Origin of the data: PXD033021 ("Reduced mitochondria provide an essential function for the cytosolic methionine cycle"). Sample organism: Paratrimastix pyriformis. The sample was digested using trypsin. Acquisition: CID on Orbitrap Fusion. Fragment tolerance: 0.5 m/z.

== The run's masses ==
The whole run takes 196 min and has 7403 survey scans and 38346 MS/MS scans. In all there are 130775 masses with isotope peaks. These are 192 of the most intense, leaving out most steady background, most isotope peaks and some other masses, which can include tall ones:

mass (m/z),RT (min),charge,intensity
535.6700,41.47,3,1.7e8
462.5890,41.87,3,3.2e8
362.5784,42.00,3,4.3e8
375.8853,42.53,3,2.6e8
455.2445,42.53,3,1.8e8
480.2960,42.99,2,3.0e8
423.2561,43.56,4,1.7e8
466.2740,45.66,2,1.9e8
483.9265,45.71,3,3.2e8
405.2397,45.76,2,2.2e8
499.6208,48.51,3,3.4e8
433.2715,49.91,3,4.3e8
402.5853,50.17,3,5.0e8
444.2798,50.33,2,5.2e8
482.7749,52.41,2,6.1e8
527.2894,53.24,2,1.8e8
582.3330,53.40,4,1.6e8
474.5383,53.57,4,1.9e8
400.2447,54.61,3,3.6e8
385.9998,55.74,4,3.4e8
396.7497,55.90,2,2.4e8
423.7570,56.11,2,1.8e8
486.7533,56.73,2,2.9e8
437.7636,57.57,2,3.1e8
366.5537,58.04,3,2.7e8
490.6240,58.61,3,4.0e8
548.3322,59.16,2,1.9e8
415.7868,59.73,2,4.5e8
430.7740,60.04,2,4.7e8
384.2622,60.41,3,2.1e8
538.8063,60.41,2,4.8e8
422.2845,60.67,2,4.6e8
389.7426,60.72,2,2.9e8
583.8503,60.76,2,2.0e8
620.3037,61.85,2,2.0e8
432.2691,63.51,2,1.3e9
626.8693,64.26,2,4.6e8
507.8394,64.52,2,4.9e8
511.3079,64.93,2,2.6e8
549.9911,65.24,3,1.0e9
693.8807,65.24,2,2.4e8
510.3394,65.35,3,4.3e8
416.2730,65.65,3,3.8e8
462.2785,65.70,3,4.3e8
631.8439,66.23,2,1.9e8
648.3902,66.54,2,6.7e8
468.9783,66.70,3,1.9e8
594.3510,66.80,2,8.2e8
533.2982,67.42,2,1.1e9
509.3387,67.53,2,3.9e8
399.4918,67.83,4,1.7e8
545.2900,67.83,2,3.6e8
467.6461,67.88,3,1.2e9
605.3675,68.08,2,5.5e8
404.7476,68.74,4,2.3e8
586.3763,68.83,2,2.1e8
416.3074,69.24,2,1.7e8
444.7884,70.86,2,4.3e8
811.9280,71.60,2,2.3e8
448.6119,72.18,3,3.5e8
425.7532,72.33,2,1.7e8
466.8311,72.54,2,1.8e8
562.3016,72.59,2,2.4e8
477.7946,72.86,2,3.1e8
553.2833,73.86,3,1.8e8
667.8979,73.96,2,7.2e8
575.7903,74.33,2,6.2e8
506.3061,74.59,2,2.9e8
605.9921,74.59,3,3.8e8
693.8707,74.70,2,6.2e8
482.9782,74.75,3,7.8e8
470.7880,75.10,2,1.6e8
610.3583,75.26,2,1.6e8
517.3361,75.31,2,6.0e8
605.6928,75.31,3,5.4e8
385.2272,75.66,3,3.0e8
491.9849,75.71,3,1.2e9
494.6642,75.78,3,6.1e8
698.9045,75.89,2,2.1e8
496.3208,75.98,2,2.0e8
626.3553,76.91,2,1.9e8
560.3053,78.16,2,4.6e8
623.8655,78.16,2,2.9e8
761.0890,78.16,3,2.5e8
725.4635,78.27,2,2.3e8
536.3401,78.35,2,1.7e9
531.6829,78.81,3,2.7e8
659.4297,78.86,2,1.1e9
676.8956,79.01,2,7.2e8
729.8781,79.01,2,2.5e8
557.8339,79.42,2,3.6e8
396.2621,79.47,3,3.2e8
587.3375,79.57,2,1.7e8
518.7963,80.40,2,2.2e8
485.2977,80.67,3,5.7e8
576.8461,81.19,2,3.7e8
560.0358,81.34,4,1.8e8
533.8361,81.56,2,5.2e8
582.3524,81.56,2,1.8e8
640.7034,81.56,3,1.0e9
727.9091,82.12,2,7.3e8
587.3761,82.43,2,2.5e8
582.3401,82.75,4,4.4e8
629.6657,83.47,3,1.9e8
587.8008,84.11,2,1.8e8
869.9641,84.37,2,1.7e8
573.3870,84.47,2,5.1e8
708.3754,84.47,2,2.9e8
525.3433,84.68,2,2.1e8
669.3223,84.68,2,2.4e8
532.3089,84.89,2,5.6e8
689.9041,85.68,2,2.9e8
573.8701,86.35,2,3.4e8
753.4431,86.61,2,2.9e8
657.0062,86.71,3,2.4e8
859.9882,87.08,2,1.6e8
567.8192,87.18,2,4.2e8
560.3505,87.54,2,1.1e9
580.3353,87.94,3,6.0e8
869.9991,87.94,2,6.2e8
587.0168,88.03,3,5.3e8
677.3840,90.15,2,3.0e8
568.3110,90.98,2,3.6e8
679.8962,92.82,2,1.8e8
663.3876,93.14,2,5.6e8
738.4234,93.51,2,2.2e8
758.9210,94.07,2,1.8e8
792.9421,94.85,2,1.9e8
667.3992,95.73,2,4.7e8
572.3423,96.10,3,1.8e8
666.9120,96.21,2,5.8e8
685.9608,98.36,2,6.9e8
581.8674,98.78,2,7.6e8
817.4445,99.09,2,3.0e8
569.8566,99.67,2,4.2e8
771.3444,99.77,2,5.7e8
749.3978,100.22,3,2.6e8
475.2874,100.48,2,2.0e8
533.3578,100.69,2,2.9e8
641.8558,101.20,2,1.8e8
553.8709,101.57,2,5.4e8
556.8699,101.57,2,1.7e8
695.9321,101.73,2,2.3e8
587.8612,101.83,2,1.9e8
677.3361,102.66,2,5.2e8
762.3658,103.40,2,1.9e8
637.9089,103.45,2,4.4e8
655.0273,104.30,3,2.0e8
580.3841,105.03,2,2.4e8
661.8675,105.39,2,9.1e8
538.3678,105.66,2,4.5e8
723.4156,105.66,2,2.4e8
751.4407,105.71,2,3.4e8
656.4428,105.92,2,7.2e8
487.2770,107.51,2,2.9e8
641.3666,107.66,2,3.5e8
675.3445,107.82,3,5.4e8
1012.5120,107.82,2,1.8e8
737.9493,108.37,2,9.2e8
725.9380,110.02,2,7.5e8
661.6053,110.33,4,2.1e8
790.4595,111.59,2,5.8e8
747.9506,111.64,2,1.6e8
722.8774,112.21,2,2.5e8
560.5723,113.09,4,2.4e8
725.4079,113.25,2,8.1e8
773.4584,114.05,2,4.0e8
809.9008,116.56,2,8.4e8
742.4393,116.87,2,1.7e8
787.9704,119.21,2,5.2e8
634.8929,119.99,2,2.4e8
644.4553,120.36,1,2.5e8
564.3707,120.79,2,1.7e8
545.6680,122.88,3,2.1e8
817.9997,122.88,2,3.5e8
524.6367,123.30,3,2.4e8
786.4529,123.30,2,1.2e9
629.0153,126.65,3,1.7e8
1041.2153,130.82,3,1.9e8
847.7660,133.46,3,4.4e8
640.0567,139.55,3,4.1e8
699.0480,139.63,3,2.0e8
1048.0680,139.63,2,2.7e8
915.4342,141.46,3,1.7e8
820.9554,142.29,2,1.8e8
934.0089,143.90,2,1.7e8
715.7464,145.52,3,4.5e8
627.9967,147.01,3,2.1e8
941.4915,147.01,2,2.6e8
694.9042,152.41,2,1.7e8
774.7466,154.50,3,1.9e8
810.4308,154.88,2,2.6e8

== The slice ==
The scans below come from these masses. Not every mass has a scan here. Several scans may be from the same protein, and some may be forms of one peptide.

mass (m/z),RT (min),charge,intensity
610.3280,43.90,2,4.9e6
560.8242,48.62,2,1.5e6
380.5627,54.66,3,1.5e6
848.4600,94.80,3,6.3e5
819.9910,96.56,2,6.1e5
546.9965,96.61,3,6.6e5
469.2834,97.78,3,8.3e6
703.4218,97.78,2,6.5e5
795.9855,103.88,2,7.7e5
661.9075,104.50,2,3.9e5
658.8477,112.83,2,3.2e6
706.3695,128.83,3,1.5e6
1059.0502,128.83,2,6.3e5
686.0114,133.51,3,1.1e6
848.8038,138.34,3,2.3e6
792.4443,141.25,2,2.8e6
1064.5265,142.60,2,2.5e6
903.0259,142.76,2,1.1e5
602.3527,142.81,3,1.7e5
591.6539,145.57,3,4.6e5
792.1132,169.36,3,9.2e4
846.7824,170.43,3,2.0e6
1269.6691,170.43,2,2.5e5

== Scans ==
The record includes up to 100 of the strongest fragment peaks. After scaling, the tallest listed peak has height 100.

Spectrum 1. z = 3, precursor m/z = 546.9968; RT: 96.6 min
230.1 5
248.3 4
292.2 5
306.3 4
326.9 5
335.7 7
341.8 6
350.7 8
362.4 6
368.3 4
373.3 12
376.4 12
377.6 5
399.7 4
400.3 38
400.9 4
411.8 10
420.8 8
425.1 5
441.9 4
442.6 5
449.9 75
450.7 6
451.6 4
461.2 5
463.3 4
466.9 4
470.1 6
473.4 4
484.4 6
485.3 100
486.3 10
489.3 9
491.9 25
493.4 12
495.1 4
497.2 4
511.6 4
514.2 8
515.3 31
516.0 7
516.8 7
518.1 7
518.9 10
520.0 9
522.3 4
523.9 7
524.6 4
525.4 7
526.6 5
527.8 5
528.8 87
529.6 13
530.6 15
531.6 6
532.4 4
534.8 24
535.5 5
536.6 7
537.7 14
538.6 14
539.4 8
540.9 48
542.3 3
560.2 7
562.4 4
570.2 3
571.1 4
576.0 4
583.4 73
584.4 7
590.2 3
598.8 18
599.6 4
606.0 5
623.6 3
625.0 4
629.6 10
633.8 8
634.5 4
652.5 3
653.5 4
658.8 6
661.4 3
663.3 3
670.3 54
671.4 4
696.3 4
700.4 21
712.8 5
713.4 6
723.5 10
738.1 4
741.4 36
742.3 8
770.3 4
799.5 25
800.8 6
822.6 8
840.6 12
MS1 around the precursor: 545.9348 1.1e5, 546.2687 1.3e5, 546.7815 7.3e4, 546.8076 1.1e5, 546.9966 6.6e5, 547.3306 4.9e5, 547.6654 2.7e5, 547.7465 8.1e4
Fragment matches:
- 373.3: y3 +PTR
- 486.3: y4 +L
- 583.4: y5 +P
- 670.3: y6 +S
- 741.4: y7 +A
- 840.6: y8 +V
- 542.3: b3 +[TMT6plex]-AIQ
- 700.4: b5 +SA
- 799.5: b6 +V
- 400.3: b6²⁺
- 449.9: b7²⁺ +V
- 485.3: b8²⁺ +A
- 528.8: b9²⁺ +S
- 723.5: y7-H2O
- 411.8: y8-H2O²⁺
- 584.4: y5 isotope
- 671.4: y6 isotope
- 742.3: y7 isotope
Putative peptide: [TMT6plex]-AIQSAVVASPLPTR
Estimated probability: 0.99

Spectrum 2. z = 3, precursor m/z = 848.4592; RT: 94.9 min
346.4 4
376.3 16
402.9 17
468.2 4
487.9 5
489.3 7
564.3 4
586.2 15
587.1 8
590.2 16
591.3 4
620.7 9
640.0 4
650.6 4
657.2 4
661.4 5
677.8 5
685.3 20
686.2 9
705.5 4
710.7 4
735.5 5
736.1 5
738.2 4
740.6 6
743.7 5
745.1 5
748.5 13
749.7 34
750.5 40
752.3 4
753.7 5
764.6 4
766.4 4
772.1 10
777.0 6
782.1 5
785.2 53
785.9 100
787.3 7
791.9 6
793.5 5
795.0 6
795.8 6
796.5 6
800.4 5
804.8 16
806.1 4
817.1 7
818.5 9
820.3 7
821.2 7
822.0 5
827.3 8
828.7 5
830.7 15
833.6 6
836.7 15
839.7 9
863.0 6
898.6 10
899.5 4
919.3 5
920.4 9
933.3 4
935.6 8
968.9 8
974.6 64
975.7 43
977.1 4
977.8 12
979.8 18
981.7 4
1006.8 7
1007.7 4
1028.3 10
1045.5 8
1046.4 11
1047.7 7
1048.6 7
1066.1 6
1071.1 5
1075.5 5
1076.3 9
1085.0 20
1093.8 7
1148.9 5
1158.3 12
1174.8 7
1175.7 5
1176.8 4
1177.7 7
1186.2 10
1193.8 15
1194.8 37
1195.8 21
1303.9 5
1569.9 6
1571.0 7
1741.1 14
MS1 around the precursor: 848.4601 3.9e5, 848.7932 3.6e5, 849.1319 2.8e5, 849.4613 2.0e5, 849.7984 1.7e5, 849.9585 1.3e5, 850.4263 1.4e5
Fragment matches:
- 376.3: y1 +K[TMT6plex]
- 804.8: y3 +AK[TMT6plex]
- 402.9: y3²⁺
- 1177.7: y6 +EED
- 979.8: y13²⁺
- 586.2: b4
- 1047.7: b8
- 1194.8: b9 +F
- 748.5: b12²⁺ +ATE
- 1085.0: b16²⁺
- 1028.3: y14-H2O²⁺
- 587.1: b4 isotope
- 1195.8: b9 isotope
Putative peptide: [TMT6plex]-PSGDAYVQFATEEDAK[TMT6plex]K[TMT6plex]
Estimated probability: 0.99

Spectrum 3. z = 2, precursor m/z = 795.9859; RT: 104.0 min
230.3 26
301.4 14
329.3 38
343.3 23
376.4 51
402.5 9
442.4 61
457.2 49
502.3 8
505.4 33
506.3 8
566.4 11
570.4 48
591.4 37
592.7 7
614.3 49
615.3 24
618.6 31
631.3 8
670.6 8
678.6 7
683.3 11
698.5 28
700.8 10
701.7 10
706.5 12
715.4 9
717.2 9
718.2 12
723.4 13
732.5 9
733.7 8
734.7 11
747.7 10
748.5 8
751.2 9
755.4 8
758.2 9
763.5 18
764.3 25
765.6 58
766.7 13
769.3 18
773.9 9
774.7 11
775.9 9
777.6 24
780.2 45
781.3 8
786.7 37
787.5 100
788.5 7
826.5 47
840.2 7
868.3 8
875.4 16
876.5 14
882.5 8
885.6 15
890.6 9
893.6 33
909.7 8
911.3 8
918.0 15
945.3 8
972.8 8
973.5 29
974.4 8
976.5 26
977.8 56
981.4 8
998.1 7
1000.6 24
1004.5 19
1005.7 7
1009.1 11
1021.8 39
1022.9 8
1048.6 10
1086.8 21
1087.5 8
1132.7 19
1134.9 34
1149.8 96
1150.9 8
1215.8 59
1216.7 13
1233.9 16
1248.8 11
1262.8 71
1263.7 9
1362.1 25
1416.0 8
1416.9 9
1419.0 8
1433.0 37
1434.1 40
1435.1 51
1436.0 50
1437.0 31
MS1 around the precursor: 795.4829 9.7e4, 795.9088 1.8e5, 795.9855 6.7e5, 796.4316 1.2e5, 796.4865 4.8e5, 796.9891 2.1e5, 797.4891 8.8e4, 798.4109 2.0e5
Fragment matches:
- 376.4: y1 +K[TMT6plex]
- 505.4: y2 +E
- 618.6: y3 +L
- 765.6: y4 +F
- 893.6: y5 +Q
- 1021.8: y6 +Q
- 1149.8: y7 +Q
- 1262.8: y8 +L
- 329.3: b1 +[TMT6plex]-V
- 442.4: b2 +L
- 570.4: b3 +Q
- 698.5: b4 +Q
- 826.5: b5 +Q
- 973.5: b6 +F
- 1086.8: b7 +L
- 1215.8: b8 +E
- 502.3: y6-H2O²⁺
- 1132.7: y7-NH3
- 301.4: a1
- 787.5: precursor-H2O²⁺
- 506.3: y2 isotope
- 766.7: y4 isotope
- 974.4: b6 isotope
- 1022.9: y6 isotope
- 1150.9: y7 isotope
- 1216.7: b8 isotope
- 1263.7: y8 isotope
Putative peptide: [TMT6plex]-VLQQQFLEK[TMT6plex]
Estimated probability: 0.99

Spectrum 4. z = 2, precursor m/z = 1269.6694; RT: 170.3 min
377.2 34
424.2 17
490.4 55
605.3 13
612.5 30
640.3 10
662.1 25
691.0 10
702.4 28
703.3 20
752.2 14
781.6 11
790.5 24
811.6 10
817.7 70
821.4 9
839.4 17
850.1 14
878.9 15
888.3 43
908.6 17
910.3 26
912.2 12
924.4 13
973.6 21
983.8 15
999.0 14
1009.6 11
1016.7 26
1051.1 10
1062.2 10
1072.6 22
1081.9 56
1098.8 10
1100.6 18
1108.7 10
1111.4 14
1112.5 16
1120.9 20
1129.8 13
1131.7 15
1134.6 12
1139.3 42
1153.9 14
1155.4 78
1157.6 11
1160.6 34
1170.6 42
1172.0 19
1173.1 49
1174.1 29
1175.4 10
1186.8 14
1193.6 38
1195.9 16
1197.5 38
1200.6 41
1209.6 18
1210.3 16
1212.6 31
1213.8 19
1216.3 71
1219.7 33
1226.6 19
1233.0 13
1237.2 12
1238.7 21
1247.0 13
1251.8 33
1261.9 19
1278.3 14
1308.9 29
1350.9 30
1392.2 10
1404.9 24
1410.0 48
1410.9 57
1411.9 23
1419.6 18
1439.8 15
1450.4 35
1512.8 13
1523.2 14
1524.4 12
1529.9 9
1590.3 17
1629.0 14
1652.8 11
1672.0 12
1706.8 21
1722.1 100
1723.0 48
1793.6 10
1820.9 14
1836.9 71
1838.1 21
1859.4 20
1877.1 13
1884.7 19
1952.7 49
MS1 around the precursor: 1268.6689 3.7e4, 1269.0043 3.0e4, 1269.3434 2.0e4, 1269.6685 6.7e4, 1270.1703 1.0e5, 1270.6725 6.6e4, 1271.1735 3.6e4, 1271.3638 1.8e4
Fragment matches:
- 490.4: y4
- 605.3: y5 +D
- 1009.6: y9
- 1251.8: y11 +LE
- 1308.9: y12 +G
- 1410.0: y13 +T
- 1722.1: y17
- 1836.9: y18 +D
- 1081.9: y21²⁺ +PLD
- 377.2: b1 +[TMT6plex]-F
- 702.4: b4 +PLD
- 817.7: b5 +D
- 888.3: b6 +A
- 1016.7: b8 +GA
- 1129.8: b9 +I
- 1529.9: b13
- 1629.0: b14 +V
- 1877.1: b16 +TF
- 1212.6: b10-H2O
- 1213.8: b10-H2O isotope
- 1723.0: y17 isotope
Putative peptide: [TMT6plex]-FPLDDAGAITGLEVTFGDTTLR
Estimated probability: 0.99

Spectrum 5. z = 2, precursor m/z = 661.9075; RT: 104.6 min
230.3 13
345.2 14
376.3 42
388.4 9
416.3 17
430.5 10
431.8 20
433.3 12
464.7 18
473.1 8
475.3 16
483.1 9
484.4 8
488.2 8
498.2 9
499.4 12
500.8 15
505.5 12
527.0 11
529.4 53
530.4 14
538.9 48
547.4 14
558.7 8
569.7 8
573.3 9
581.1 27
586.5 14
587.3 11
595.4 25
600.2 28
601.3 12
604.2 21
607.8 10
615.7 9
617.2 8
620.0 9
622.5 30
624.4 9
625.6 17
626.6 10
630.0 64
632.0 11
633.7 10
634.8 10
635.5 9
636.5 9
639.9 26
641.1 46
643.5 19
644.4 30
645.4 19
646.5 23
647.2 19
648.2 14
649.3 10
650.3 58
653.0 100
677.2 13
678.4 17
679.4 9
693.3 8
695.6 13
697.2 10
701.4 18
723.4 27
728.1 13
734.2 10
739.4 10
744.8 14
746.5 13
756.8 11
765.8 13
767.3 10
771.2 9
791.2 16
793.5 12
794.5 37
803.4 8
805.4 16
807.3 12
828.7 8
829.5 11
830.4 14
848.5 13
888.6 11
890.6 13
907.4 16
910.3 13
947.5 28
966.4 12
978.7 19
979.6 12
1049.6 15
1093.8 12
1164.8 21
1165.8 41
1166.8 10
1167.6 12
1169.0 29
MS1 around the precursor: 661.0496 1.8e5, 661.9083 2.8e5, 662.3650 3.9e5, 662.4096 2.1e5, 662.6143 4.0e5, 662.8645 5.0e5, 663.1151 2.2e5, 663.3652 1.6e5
Fragment matches:
- 376.3: y1 +K[TMT6plex]
- 475.3: y2 +V
- 622.5: y3 +F
- 723.4: y4 +T
- 794.5: y5 +A
- 907.4: y6 +L
- 978.7: y7 +A
- 345.2: b1 +[TMT6plex]-D
- 416.3: b2 +A
- 529.4: b3 +L
- 600.2: b4 +A
- 701.4: b5 +T
- 848.5: b6 +F
- 947.5: b7 +V
- 830.4: b6-H2O
- 653.0: precursor-H2O²⁺
- 530.4: b3 isotope
- 601.3: b4 isotope
- 979.6: y7 isotope
Putative peptide: [TMT6plex]-DALATFVK[TMT6plex]
Estimated probability: 0.99

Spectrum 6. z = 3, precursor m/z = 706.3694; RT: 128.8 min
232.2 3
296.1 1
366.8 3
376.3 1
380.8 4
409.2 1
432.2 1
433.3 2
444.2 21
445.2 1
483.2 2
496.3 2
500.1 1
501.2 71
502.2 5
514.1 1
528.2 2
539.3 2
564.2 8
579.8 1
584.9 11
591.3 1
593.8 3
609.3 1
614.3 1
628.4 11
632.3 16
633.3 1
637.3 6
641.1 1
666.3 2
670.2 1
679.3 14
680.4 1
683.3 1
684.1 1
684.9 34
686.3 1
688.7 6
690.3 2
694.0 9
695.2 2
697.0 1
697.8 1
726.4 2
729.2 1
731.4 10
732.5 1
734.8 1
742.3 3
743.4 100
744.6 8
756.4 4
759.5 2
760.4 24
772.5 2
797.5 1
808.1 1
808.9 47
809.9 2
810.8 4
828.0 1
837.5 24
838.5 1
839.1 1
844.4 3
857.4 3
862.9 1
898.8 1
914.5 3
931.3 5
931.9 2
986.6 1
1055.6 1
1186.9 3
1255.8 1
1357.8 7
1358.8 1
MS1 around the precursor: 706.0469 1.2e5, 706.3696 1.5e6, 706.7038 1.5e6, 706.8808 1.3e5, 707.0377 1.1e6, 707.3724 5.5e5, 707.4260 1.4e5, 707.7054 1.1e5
Fragment matches:
- 232.2: y2 +GR
- 444.2: y4 +PD
- 501.2: y5 +G
- 632.3: y6 +M
- 731.4: y7 +V
- 844.4: y8 +L
- 1357.8: y13
- 679.3: y13²⁺
- 564.2: b3 +[TMT6plex]-GYN
- 760.4: b5 +PV
- 380.8: b5²⁺
- 857.4: b6 +P
- 593.8: b9²⁺ +ESI
- 637.3: b10²⁺ +S
- 694.0: b11²⁺ +L
- 743.4: b12²⁺ +V
- 808.9: b13²⁺ +M
- 837.5: b14²⁺ +G
- 483.2: y5-H2O
- 914.5: y9-NH3
- 584.9: b9-H2O²⁺
- 628.4: b10-H2O²⁺
- 684.9: b11-H2O²⁺
- 445.2: y4 isotope
- 502.2: y5 isotope
- 633.3: y6 isotope
- 732.5: y7 isotope
- 1358.8: y13 isotope
Putative peptide: [TMT6plex]-GYNPVPESISLVMGPDGR
Estimated probability: 0.99

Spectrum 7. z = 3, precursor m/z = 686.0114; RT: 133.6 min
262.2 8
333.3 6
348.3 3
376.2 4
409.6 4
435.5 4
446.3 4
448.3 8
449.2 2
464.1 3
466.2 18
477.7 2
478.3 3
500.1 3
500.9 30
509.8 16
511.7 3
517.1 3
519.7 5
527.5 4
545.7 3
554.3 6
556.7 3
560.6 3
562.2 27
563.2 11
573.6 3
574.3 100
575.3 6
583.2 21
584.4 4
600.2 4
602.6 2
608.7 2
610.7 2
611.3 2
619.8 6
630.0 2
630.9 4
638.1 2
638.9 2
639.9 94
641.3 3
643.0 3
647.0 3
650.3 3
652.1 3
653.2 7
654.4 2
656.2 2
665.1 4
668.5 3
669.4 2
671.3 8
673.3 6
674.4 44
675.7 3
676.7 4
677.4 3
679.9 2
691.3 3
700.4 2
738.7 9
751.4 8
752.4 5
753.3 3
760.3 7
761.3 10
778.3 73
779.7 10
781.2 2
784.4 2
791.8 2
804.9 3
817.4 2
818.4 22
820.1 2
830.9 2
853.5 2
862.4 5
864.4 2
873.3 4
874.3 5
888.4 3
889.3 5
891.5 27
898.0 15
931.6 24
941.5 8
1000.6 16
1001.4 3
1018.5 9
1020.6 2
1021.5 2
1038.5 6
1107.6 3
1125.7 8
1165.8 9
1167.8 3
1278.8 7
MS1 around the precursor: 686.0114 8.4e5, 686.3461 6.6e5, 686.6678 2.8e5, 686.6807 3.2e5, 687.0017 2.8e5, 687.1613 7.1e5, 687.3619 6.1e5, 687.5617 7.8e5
Fragment matches:
- 262.2: y2 +SR
- 333.3: y3 +A
- 448.3: y4 +D
- 562.2: y5 +N
- 691.3: y6 +E
- 778.3: y7 +S
- 891.5: y8 +L
- 446.3: y8²⁺
- 1038.5: y9 +F
- 600.2: b4
- 671.3: b5 +A
- 818.4: b6 +F
- 931.6: b7 +I
- 466.2: b7²⁺
- 1018.5: b8 +S
- 509.8: b8²⁺
- 1165.8: b9 +F
- 583.2: b9²⁺
- 1278.8: b10 +L
- 639.9: b10²⁺
- 898.0: b15²⁺
- 941.5: b16²⁺ +S
- 761.3: y7-NH3
- 1000.6: b8-H2O
- 500.9: b8-H2O²⁺
- 574.3: b9-H2O²⁺
- 674.4: b11-H2O²⁺ or y6-NH3
- 449.2: y4 isotope
Putative peptide: [TMT6plex]-PSGEAFISFLSENDASR
Estimated probability: 0.99

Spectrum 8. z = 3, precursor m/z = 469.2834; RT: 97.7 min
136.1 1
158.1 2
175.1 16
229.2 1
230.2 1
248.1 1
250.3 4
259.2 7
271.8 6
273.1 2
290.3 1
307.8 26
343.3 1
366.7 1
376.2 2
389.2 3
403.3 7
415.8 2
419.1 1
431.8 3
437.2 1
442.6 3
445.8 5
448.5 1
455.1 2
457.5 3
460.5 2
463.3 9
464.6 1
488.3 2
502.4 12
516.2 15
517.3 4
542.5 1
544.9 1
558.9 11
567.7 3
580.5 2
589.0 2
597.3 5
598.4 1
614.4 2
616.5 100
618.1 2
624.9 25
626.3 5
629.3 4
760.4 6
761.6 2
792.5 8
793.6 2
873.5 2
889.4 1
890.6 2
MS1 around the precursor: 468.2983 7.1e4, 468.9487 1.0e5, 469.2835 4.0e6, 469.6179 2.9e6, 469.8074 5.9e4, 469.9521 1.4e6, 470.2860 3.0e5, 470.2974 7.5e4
Fragment matches:
- 175.1: y1 +R
- 403.3: y3 +LD
- 516.2: y4 +L
- 629.3: y5 +L
- 792.5: y6 +Y
- 307.8: b3²⁺ +[TMT6plex]-IRD
- 389.2: b4²⁺ +Y
- 502.4: b6²⁺ +LL
- 558.9: b7²⁺ +L
- 616.5: b8²⁺ +D
- 597.3: b3-NH3
- 760.4: b4-NH3
- 873.5: b5-NH3
- 463.3: precursor-H2O³⁺
- 517.3: y4 isotope
- 598.4: b3-NH3 isotope
- 761.6: b4-NH3 isotope
- 793.6: y6 isotope
Putative peptide: [TMT6plex]-IRDYLLLDR
Estimated probability: 0.99

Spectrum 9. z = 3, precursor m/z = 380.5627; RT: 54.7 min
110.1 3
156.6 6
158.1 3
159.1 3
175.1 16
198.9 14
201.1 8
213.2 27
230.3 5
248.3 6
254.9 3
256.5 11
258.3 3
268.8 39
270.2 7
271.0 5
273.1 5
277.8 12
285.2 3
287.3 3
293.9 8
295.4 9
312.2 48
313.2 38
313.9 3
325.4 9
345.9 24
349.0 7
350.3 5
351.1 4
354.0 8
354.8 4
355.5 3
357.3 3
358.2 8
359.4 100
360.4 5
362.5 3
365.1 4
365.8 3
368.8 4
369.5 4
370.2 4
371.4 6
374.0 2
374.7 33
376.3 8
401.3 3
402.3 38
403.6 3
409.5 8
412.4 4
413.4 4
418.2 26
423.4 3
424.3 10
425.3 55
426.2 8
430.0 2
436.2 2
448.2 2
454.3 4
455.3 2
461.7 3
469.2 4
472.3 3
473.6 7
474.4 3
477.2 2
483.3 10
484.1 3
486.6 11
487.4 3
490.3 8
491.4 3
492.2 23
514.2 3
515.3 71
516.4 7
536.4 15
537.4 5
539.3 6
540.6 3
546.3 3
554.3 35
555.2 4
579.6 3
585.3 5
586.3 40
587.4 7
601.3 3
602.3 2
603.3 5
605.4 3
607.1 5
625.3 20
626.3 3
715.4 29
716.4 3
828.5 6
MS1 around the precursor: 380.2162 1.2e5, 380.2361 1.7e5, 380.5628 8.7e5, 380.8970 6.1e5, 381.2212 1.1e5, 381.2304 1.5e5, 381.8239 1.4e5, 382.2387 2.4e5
Fragment matches:
- 175.1: y1 +R
- 312.2: y2 +H
- 425.3: y3 +L
- 213.2: y3²⁺
- 554.3: y4 +E
- 277.8: y4²⁺
- 625.3: y5 +A
- 402.3: b2 +[TMT6plex]-TA
- 515.3: b3 +L
- 586.3: b4 +A
- 715.4: b5 +E
- 828.5: b6 +L
- 483.3: b7²⁺ +H
- 268.8: y4-H2O²⁺
- 374.7: precursor-H2O³⁺
- 110.1: imm H
- 426.2: y3 isotope
- 516.4: b3 isotope
- 555.2: y4 isotope
- 587.4: b4 isotope
- 626.3: y5 isotope
- 716.4: b5 isotope
Putative peptide: [TMT6plex]-TALAELHR
Estimated probability: 0.99

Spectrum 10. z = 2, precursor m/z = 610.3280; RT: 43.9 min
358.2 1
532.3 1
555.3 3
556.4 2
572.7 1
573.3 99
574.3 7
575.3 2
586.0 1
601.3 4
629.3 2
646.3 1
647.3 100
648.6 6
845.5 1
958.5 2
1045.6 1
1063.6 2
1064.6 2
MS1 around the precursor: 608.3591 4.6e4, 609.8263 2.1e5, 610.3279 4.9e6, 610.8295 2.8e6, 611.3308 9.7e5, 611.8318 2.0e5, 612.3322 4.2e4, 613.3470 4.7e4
Fragment matches:
- 573.3: y5
- 532.3: b4
- 647.3: b5 +D
- 958.5: b8 +PTL
- 555.3: y5-H2O
- 629.3: b5-H2O
- 601.3: precursor-H2O²⁺
- 574.3: y5 isotope
Putative peptide: [TMT6plex]-GASSDPTLSR
Estimated probability: 0.99

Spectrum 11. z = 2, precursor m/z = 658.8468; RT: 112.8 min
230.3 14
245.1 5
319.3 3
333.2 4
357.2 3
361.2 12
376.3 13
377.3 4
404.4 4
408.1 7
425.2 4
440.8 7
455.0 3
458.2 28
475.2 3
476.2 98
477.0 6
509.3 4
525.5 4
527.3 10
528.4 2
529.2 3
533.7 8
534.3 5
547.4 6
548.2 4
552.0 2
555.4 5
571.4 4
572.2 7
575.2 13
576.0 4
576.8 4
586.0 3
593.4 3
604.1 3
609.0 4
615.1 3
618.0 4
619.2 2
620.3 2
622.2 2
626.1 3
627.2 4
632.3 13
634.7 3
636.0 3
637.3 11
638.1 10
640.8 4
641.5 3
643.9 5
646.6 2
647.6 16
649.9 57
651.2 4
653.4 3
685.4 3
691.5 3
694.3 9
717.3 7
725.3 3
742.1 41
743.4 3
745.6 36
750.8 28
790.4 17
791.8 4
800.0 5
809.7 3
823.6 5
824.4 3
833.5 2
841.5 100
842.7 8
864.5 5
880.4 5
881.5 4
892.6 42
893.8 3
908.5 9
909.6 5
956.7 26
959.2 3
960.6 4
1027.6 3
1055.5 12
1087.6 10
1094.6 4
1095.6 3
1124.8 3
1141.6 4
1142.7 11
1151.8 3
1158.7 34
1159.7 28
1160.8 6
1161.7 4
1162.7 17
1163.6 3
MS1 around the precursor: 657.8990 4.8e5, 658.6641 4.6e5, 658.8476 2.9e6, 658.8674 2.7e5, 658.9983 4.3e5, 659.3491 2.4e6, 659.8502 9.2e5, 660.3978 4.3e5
Fragment matches:
- 425.2: y3 +YSR
- 685.4: y5 +LF
- 742.1: y6 +G
- 841.5: y7 +V
- 956.7: y8 +D
- 361.2: b1 +[TMT6plex]-M
- 476.2: b2 +D
- 575.2: b3 +V
- 632.3: b4 +G
- 745.6: b5 +L
- 892.6: b6 +F
- 1055.5: b7 +Y
- 1142.7: b8 +S
- 245.1: y2-NH3
- 823.6: y7-H2O
- 458.2: b2-H2O
- 333.2: a1
- 547.4: a3
- 649.9: precursor-H2O²⁺
- 477.0: b2 isotope
- 576.0: b3 isotope
- 842.7: y7 isotope
Putative peptide: [TMT6plex]-MDVGLFYSR
Estimated probability: 0.99

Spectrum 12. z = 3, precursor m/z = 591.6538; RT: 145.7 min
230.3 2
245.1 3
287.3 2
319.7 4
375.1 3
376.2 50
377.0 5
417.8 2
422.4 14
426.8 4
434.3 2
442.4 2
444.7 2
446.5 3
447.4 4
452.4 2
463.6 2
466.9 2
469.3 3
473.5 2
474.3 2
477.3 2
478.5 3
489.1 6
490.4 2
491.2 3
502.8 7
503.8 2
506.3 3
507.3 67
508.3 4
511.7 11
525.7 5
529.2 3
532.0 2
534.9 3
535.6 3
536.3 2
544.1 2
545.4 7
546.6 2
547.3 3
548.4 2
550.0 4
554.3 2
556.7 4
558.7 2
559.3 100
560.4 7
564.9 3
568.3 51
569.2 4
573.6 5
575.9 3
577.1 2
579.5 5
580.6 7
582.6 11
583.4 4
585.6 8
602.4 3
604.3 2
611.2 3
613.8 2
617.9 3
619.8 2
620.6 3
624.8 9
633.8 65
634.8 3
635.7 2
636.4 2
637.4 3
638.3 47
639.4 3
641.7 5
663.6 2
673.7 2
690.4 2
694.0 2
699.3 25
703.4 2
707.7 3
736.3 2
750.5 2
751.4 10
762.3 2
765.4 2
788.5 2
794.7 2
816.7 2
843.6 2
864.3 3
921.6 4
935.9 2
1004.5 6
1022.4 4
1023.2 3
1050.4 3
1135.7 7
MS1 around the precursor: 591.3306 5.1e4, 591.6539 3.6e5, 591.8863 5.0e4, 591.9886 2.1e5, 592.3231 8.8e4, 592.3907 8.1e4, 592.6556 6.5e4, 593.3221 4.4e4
Fragment matches:
- 376.2: y1 +K[TMT6plex]
- 507.3: y2 +M
- 638.3: y3 +M
- 426.8: y5²⁺ +TL
- 864.3: b5
- 921.6: b6 +G
- 1135.7: b8 +TL
- 568.3: b8²⁺
- 633.8: b9²⁺ +M
- 699.3: b10²⁺ +M
- 559.3: b8-H2O²⁺
- 624.8: b9-H2O²⁺
- 422.4: a2
- 511.7: b7²⁺ or y7²⁺
- 751.4: y4 or b4
- 377.0: y1 isotope
- 508.3: y2 isotope
- 639.4: y3 isotope
Putative peptide: [TMT6plex]-GYWDIGTLMMK[TMT6plex]
Estimated probability: 0.95

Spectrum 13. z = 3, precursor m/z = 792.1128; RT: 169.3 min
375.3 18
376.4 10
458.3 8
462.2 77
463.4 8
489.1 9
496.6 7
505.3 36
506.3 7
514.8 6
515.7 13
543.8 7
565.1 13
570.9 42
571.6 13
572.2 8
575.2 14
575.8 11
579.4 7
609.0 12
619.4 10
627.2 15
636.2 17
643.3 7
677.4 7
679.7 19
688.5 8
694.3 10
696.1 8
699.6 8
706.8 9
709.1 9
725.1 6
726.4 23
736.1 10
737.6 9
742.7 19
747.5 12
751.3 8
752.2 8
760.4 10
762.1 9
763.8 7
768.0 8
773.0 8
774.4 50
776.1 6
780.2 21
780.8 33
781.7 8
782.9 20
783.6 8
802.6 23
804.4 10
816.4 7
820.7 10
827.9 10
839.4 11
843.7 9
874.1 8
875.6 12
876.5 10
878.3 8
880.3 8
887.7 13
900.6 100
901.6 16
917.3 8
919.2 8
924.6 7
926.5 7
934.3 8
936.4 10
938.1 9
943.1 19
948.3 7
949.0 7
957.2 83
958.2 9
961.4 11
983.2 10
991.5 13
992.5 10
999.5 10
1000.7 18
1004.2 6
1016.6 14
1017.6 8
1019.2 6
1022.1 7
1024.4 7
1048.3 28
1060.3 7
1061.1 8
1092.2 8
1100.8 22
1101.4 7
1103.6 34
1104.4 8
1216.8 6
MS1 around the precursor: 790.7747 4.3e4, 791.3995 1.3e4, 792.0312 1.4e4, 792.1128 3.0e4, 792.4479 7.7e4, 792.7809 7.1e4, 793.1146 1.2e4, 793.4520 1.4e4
Fragment matches:
- 375.3: y3 +LSR
- 462.2: y4 +S
- 688.5: y6 +LI
- 802.6: y7 +N
- 1016.6: y9 +DV
- 1103.6: y10 +S
- 1216.8: y11 +L
- 609.0: y11²⁺
- 725.1: y13²⁺ +TM
- 726.4: b6
- 839.4: b7 +L
- 926.5: b8 +S
- 737.6: b13²⁺
- 900.6: b16²⁺ +VNL
- 957.2: b17²⁺ +I
- 1000.7: b18²⁺ +S
- 1100.8: b20²⁺ +LS
- 570.9: b10-H2O²⁺
- 463.4: y4 isotope
- 1017.6: y9 isotope
Putative peptide: [TMT6plex]-VTGPAALSTMLSDVNLISLSR
Estimated probability: 0.99

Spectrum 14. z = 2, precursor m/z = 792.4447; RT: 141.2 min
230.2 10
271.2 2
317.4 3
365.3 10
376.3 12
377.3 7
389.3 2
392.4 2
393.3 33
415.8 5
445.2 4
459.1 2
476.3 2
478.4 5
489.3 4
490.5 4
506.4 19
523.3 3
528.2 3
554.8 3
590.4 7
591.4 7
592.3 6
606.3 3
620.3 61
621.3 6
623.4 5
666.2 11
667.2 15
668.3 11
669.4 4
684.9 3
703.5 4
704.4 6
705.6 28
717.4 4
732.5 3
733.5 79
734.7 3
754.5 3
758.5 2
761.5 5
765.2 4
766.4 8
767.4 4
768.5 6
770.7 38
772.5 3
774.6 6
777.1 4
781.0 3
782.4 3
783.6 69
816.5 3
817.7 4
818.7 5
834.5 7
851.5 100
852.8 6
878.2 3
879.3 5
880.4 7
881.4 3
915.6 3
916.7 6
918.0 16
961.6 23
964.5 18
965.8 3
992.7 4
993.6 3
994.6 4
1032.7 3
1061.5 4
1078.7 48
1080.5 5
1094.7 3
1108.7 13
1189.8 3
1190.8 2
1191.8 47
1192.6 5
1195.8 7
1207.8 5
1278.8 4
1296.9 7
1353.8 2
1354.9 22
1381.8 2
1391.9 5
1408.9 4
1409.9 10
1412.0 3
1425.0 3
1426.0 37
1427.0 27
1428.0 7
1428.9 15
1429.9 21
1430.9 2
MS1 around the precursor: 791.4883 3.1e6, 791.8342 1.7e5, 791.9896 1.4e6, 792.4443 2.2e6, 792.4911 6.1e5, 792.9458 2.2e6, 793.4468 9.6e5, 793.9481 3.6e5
Fragment matches:
- 389.3: y3 +TLR
- 476.3: y4 +S
- 623.4: y5 +F
- 754.5: y6 +M
- 851.5: y7 +P
- 964.5: y8 +I
- 1078.7: y9 +N
- 1191.8: y10 +L
- 393.3: b1 +[TMT6plex]-Y
- 506.4: b2 +L
- 620.3: b3 +N
- 733.5: b4 +I
- 961.6: b6 +PM
- 1108.7: b7 +F
- 1195.8: b8 +S
- 1409.9: b10 +TL
- 271.2: y2-NH3
- 606.3: y5-NH3
- 834.5: y7-NH3
- 1061.5: y9-NH3
- 1278.8: b9-H2O
- 365.3: a1
- 478.4: a2
- 705.6: a4
- 1381.8: a10
- 783.6: precursor-H2O²⁺
- 621.3: b3 isotope
- 1192.6: y10 isotope
Putative peptide: [TMT6plex]-YLNIPMFSTLR
Estimated probability: 0.99

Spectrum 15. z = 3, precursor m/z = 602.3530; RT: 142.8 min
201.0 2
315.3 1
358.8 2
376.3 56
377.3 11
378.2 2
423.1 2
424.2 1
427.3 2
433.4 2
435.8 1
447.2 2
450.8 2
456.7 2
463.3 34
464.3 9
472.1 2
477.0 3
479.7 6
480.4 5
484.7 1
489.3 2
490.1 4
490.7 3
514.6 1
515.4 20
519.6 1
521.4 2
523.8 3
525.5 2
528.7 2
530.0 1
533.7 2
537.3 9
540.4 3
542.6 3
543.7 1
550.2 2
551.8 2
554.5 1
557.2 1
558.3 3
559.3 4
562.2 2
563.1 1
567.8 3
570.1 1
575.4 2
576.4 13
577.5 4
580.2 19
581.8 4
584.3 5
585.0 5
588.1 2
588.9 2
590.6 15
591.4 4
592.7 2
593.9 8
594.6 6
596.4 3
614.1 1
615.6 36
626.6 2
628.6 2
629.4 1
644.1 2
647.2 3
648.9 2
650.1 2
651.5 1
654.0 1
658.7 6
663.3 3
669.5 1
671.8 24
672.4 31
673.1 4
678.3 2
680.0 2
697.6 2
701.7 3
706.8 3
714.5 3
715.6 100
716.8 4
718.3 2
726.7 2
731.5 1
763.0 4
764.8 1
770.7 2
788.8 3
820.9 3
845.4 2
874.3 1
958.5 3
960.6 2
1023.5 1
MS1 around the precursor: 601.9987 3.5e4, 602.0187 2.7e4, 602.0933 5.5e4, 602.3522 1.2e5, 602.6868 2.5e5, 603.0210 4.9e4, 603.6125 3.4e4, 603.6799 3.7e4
Fragment matches:
- 376.3: y1 +K[TMT6plex]
- 463.3: y2 +S
- 576.4: y3 +L
- 701.7: y11²⁺
- 958.5: b7
- 515.4: b8²⁺ +A
- 580.2: b9²⁺ +E
- 615.6: b10²⁺ +A
- 671.8: b11²⁺ +L
- 715.6: b12²⁺ +S
- 558.3: y3-H2O
- 377.3: y1 isotope
- 464.3: y2 isotope
- 577.5: y3 isotope
Putative peptide: [TMT6plex]-SSLAQELAEALSK[TMT6plex]
Estimated probability: 0.99

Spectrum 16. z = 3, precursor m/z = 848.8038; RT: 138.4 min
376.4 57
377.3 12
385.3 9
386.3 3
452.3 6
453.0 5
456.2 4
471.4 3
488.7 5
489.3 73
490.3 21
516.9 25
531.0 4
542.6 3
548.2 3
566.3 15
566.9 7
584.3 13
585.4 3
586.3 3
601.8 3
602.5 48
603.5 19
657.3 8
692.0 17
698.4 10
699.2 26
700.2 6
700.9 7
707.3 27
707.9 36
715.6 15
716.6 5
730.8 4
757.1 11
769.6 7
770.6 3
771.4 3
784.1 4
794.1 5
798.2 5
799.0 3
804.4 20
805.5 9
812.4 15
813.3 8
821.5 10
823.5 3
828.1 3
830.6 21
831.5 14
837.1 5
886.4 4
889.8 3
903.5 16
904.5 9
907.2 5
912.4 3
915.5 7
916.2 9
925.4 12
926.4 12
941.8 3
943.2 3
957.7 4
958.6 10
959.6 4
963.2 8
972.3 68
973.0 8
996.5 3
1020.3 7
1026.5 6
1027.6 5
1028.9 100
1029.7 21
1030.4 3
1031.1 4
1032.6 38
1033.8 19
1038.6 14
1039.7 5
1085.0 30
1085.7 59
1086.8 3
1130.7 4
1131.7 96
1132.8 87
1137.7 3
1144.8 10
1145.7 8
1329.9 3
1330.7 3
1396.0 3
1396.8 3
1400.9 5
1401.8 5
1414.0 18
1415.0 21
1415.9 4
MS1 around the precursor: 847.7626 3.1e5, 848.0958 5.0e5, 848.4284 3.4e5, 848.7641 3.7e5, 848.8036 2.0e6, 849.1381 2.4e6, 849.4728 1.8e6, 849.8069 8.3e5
Fragment matches:
- 376.4: y1 +K[TMT6plex]
- 489.3: y2 +I
- 602.5: y3 +I
- 715.6: y4 +I
- 830.6: y5 +D
- 958.6: y6 +Q
- 1029.7: y7 +A
- 1144.8: y8 +D
- 707.9: y11²⁺ +PTA
- 757.1: y12²⁺ +V
- 821.5: y13²⁺ +E
- 586.3: b4
- 804.4: b6 +AF
- 903.5: b7 +V
- 1032.6: b8 +E
- 516.9: b8²⁺
- 1131.7: b9 +V
- 1329.9: b11 +PT
- 1400.9: b12 +A
- 700.9: b12²⁺
- 915.5: b16²⁺
- 972.3: b17²⁺ +I
- 1028.9: b18²⁺ +I
- 1085.0: b19²⁺ +I
- 692.0: b12-H2O²⁺
- 963.2: b17-H2O²⁺
- 377.3: y1 isotope
- 490.3: y2 isotope
- 603.5: y3 isotope
- 716.6: y4 isotope
- 805.5: b6 isotope
- 831.5: y5 isotope
- 904.5: b7 isotope
- 959.6: y6 isotope
- 1132.8: b9 isotope
- 1145.7: y8 isotope
- 1330.7: b11 isotope
- 1401.8: b12 isotope
Putative peptide: [TMT6plex]-PSGDAFVEVPTADAQDIIIK[TMT6plex]
Estimated probability: 0.99

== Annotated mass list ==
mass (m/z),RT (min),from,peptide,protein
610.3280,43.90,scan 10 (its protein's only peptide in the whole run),[TMT6plex]-GASSDPTLSR,GTP cyclohydrolase (A0ABQ8UTU7) (rests on one peptide)
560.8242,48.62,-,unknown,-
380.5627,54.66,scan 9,[TMT6plex]-TALAELHR,TmcB/TmcC TPR repeats domain-containing protein (A0ABQ8UZF1)
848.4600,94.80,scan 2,[TMT6plex]-PSGDAYVQFATEEDAK[TMT6plex]K[TMT6plex],Epithelial splicing regulatory protein 2 (A0ABQ8UNQ8)
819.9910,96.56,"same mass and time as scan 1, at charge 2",[TMT6plex]-AIQSAVVASPLPTR,TmcB/TmcC TPR repeats domain-containing protein (A0ABQ8UZF1)
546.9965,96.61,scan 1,[TMT6plex]-AIQSAVVASPLPTR,TmcB/TmcC TPR repeats domain-containing protein (A0ABQ8UZF1)
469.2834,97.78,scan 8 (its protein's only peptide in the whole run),[TMT6plex]-IRDYLLLDR,Uncharacterized protein (A0ABQ8UD36) (rests on one peptide)
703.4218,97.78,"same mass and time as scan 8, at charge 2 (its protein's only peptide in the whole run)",[TMT6plex]-IRDYLLLDR,Uncharacterized protein (A0ABQ8UD36) (rests on one peptide)
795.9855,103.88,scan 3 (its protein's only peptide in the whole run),[TMT6plex]-VLQQQFLEK[TMT6plex],Conserved oligomeric Golgi complex subunit 4 (A0ABQ8UP54) (rests on one peptide)
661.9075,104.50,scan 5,[TMT6plex]-DALATFVK[TMT6plex],von Willebrand factor type A domain protein (A0ABQ8UZ18)
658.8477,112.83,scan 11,[TMT6plex]-MDVGLFYSR,von Willebrand factor type A domain protein (A0ABQ8UZ18)
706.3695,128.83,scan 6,[TMT6plex]-GYNPVPESISLVMGPDGR,Epithelial splicing regulatory protein 2 (A0ABQ8UNQ8)
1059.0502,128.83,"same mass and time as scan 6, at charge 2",[TMT6plex]-GYNPVPESISLVMGPDGR,Epithelial splicing regulatory protein 2 (A0ABQ8UNQ8)
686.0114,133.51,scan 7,[TMT6plex]-PSGEAFISFLSENDASR,Epithelial splicing regulatory protein 2 (A0ABQ8UNQ8)
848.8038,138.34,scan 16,[TMT6plex]-PSGDAFVEVPTADAQDIIIK[TMT6plex],Epithelial splicing regulatory protein 2 (A0ABQ8UNQ8)
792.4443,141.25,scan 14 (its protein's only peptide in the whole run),[TMT6plex]-YLNIPMFSTLR,Sugar-phosphate:phosphate translocator (A0ABQ8UV30) (rests on one peptide)
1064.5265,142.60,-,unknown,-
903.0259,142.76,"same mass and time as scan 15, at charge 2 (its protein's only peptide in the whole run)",[TMT6plex]-SSLAQELAEALSK[TMT6plex],Uncharacterized protein (A0ABQ8UR78) (rests on one peptide)
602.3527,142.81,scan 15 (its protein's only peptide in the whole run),[TMT6plex]-SSLAQELAEALSK[TMT6plex],Uncharacterized protein (A0ABQ8UR78) (rests on one peptide)
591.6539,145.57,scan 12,[TMT6plex]-GYWDIGTLMMK[TMT6plex],TmcB/TmcC TPR repeats domain-containing protein (A0ABQ8UZF1)
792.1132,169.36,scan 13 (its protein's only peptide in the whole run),[TMT6plex]-VTGPAALSTMLSDVNLISLSR,Protein MCM10 homolog (A0ABQ8UQV9) (rests on one peptide)
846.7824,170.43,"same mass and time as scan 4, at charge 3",[TMT6plex]-FPLDDAGAITGLEVTFGDTTLR,von Willebrand factor type A domain protein (A0ABQ8UZ18)
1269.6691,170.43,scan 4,[TMT6plex]-FPLDDAGAITGLEVTFGDTTLR,von Willebrand factor type A domain protein (A0ABQ8UZ18)

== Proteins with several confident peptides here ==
- Scans 1, 9 and 12: 3 peptides of TmcB/TmcC TPR repeats domain-containing protein (PAPYR_1365, A0ABQ8UZF1). These scans cover residues 38-48, 423-436 and 1528-1535 of its 1833 residues.
- Scans 2, 6, 7 and 16: 4 peptides of Epithelial splicing regulatory protein 2 (PAPYR_3049, A0ABQ8UNQ8). These scans cover residues 315-331, 415-434 and 700-734 of its 754 residues.
- Scans 4, 5 and 11: 3 peptides of von Willebrand factor type A domain protein (PAPYR_825, A0ABQ8UZ18). These scans cover residues 1-9, 54-75 and 304-311 of its 768 residues.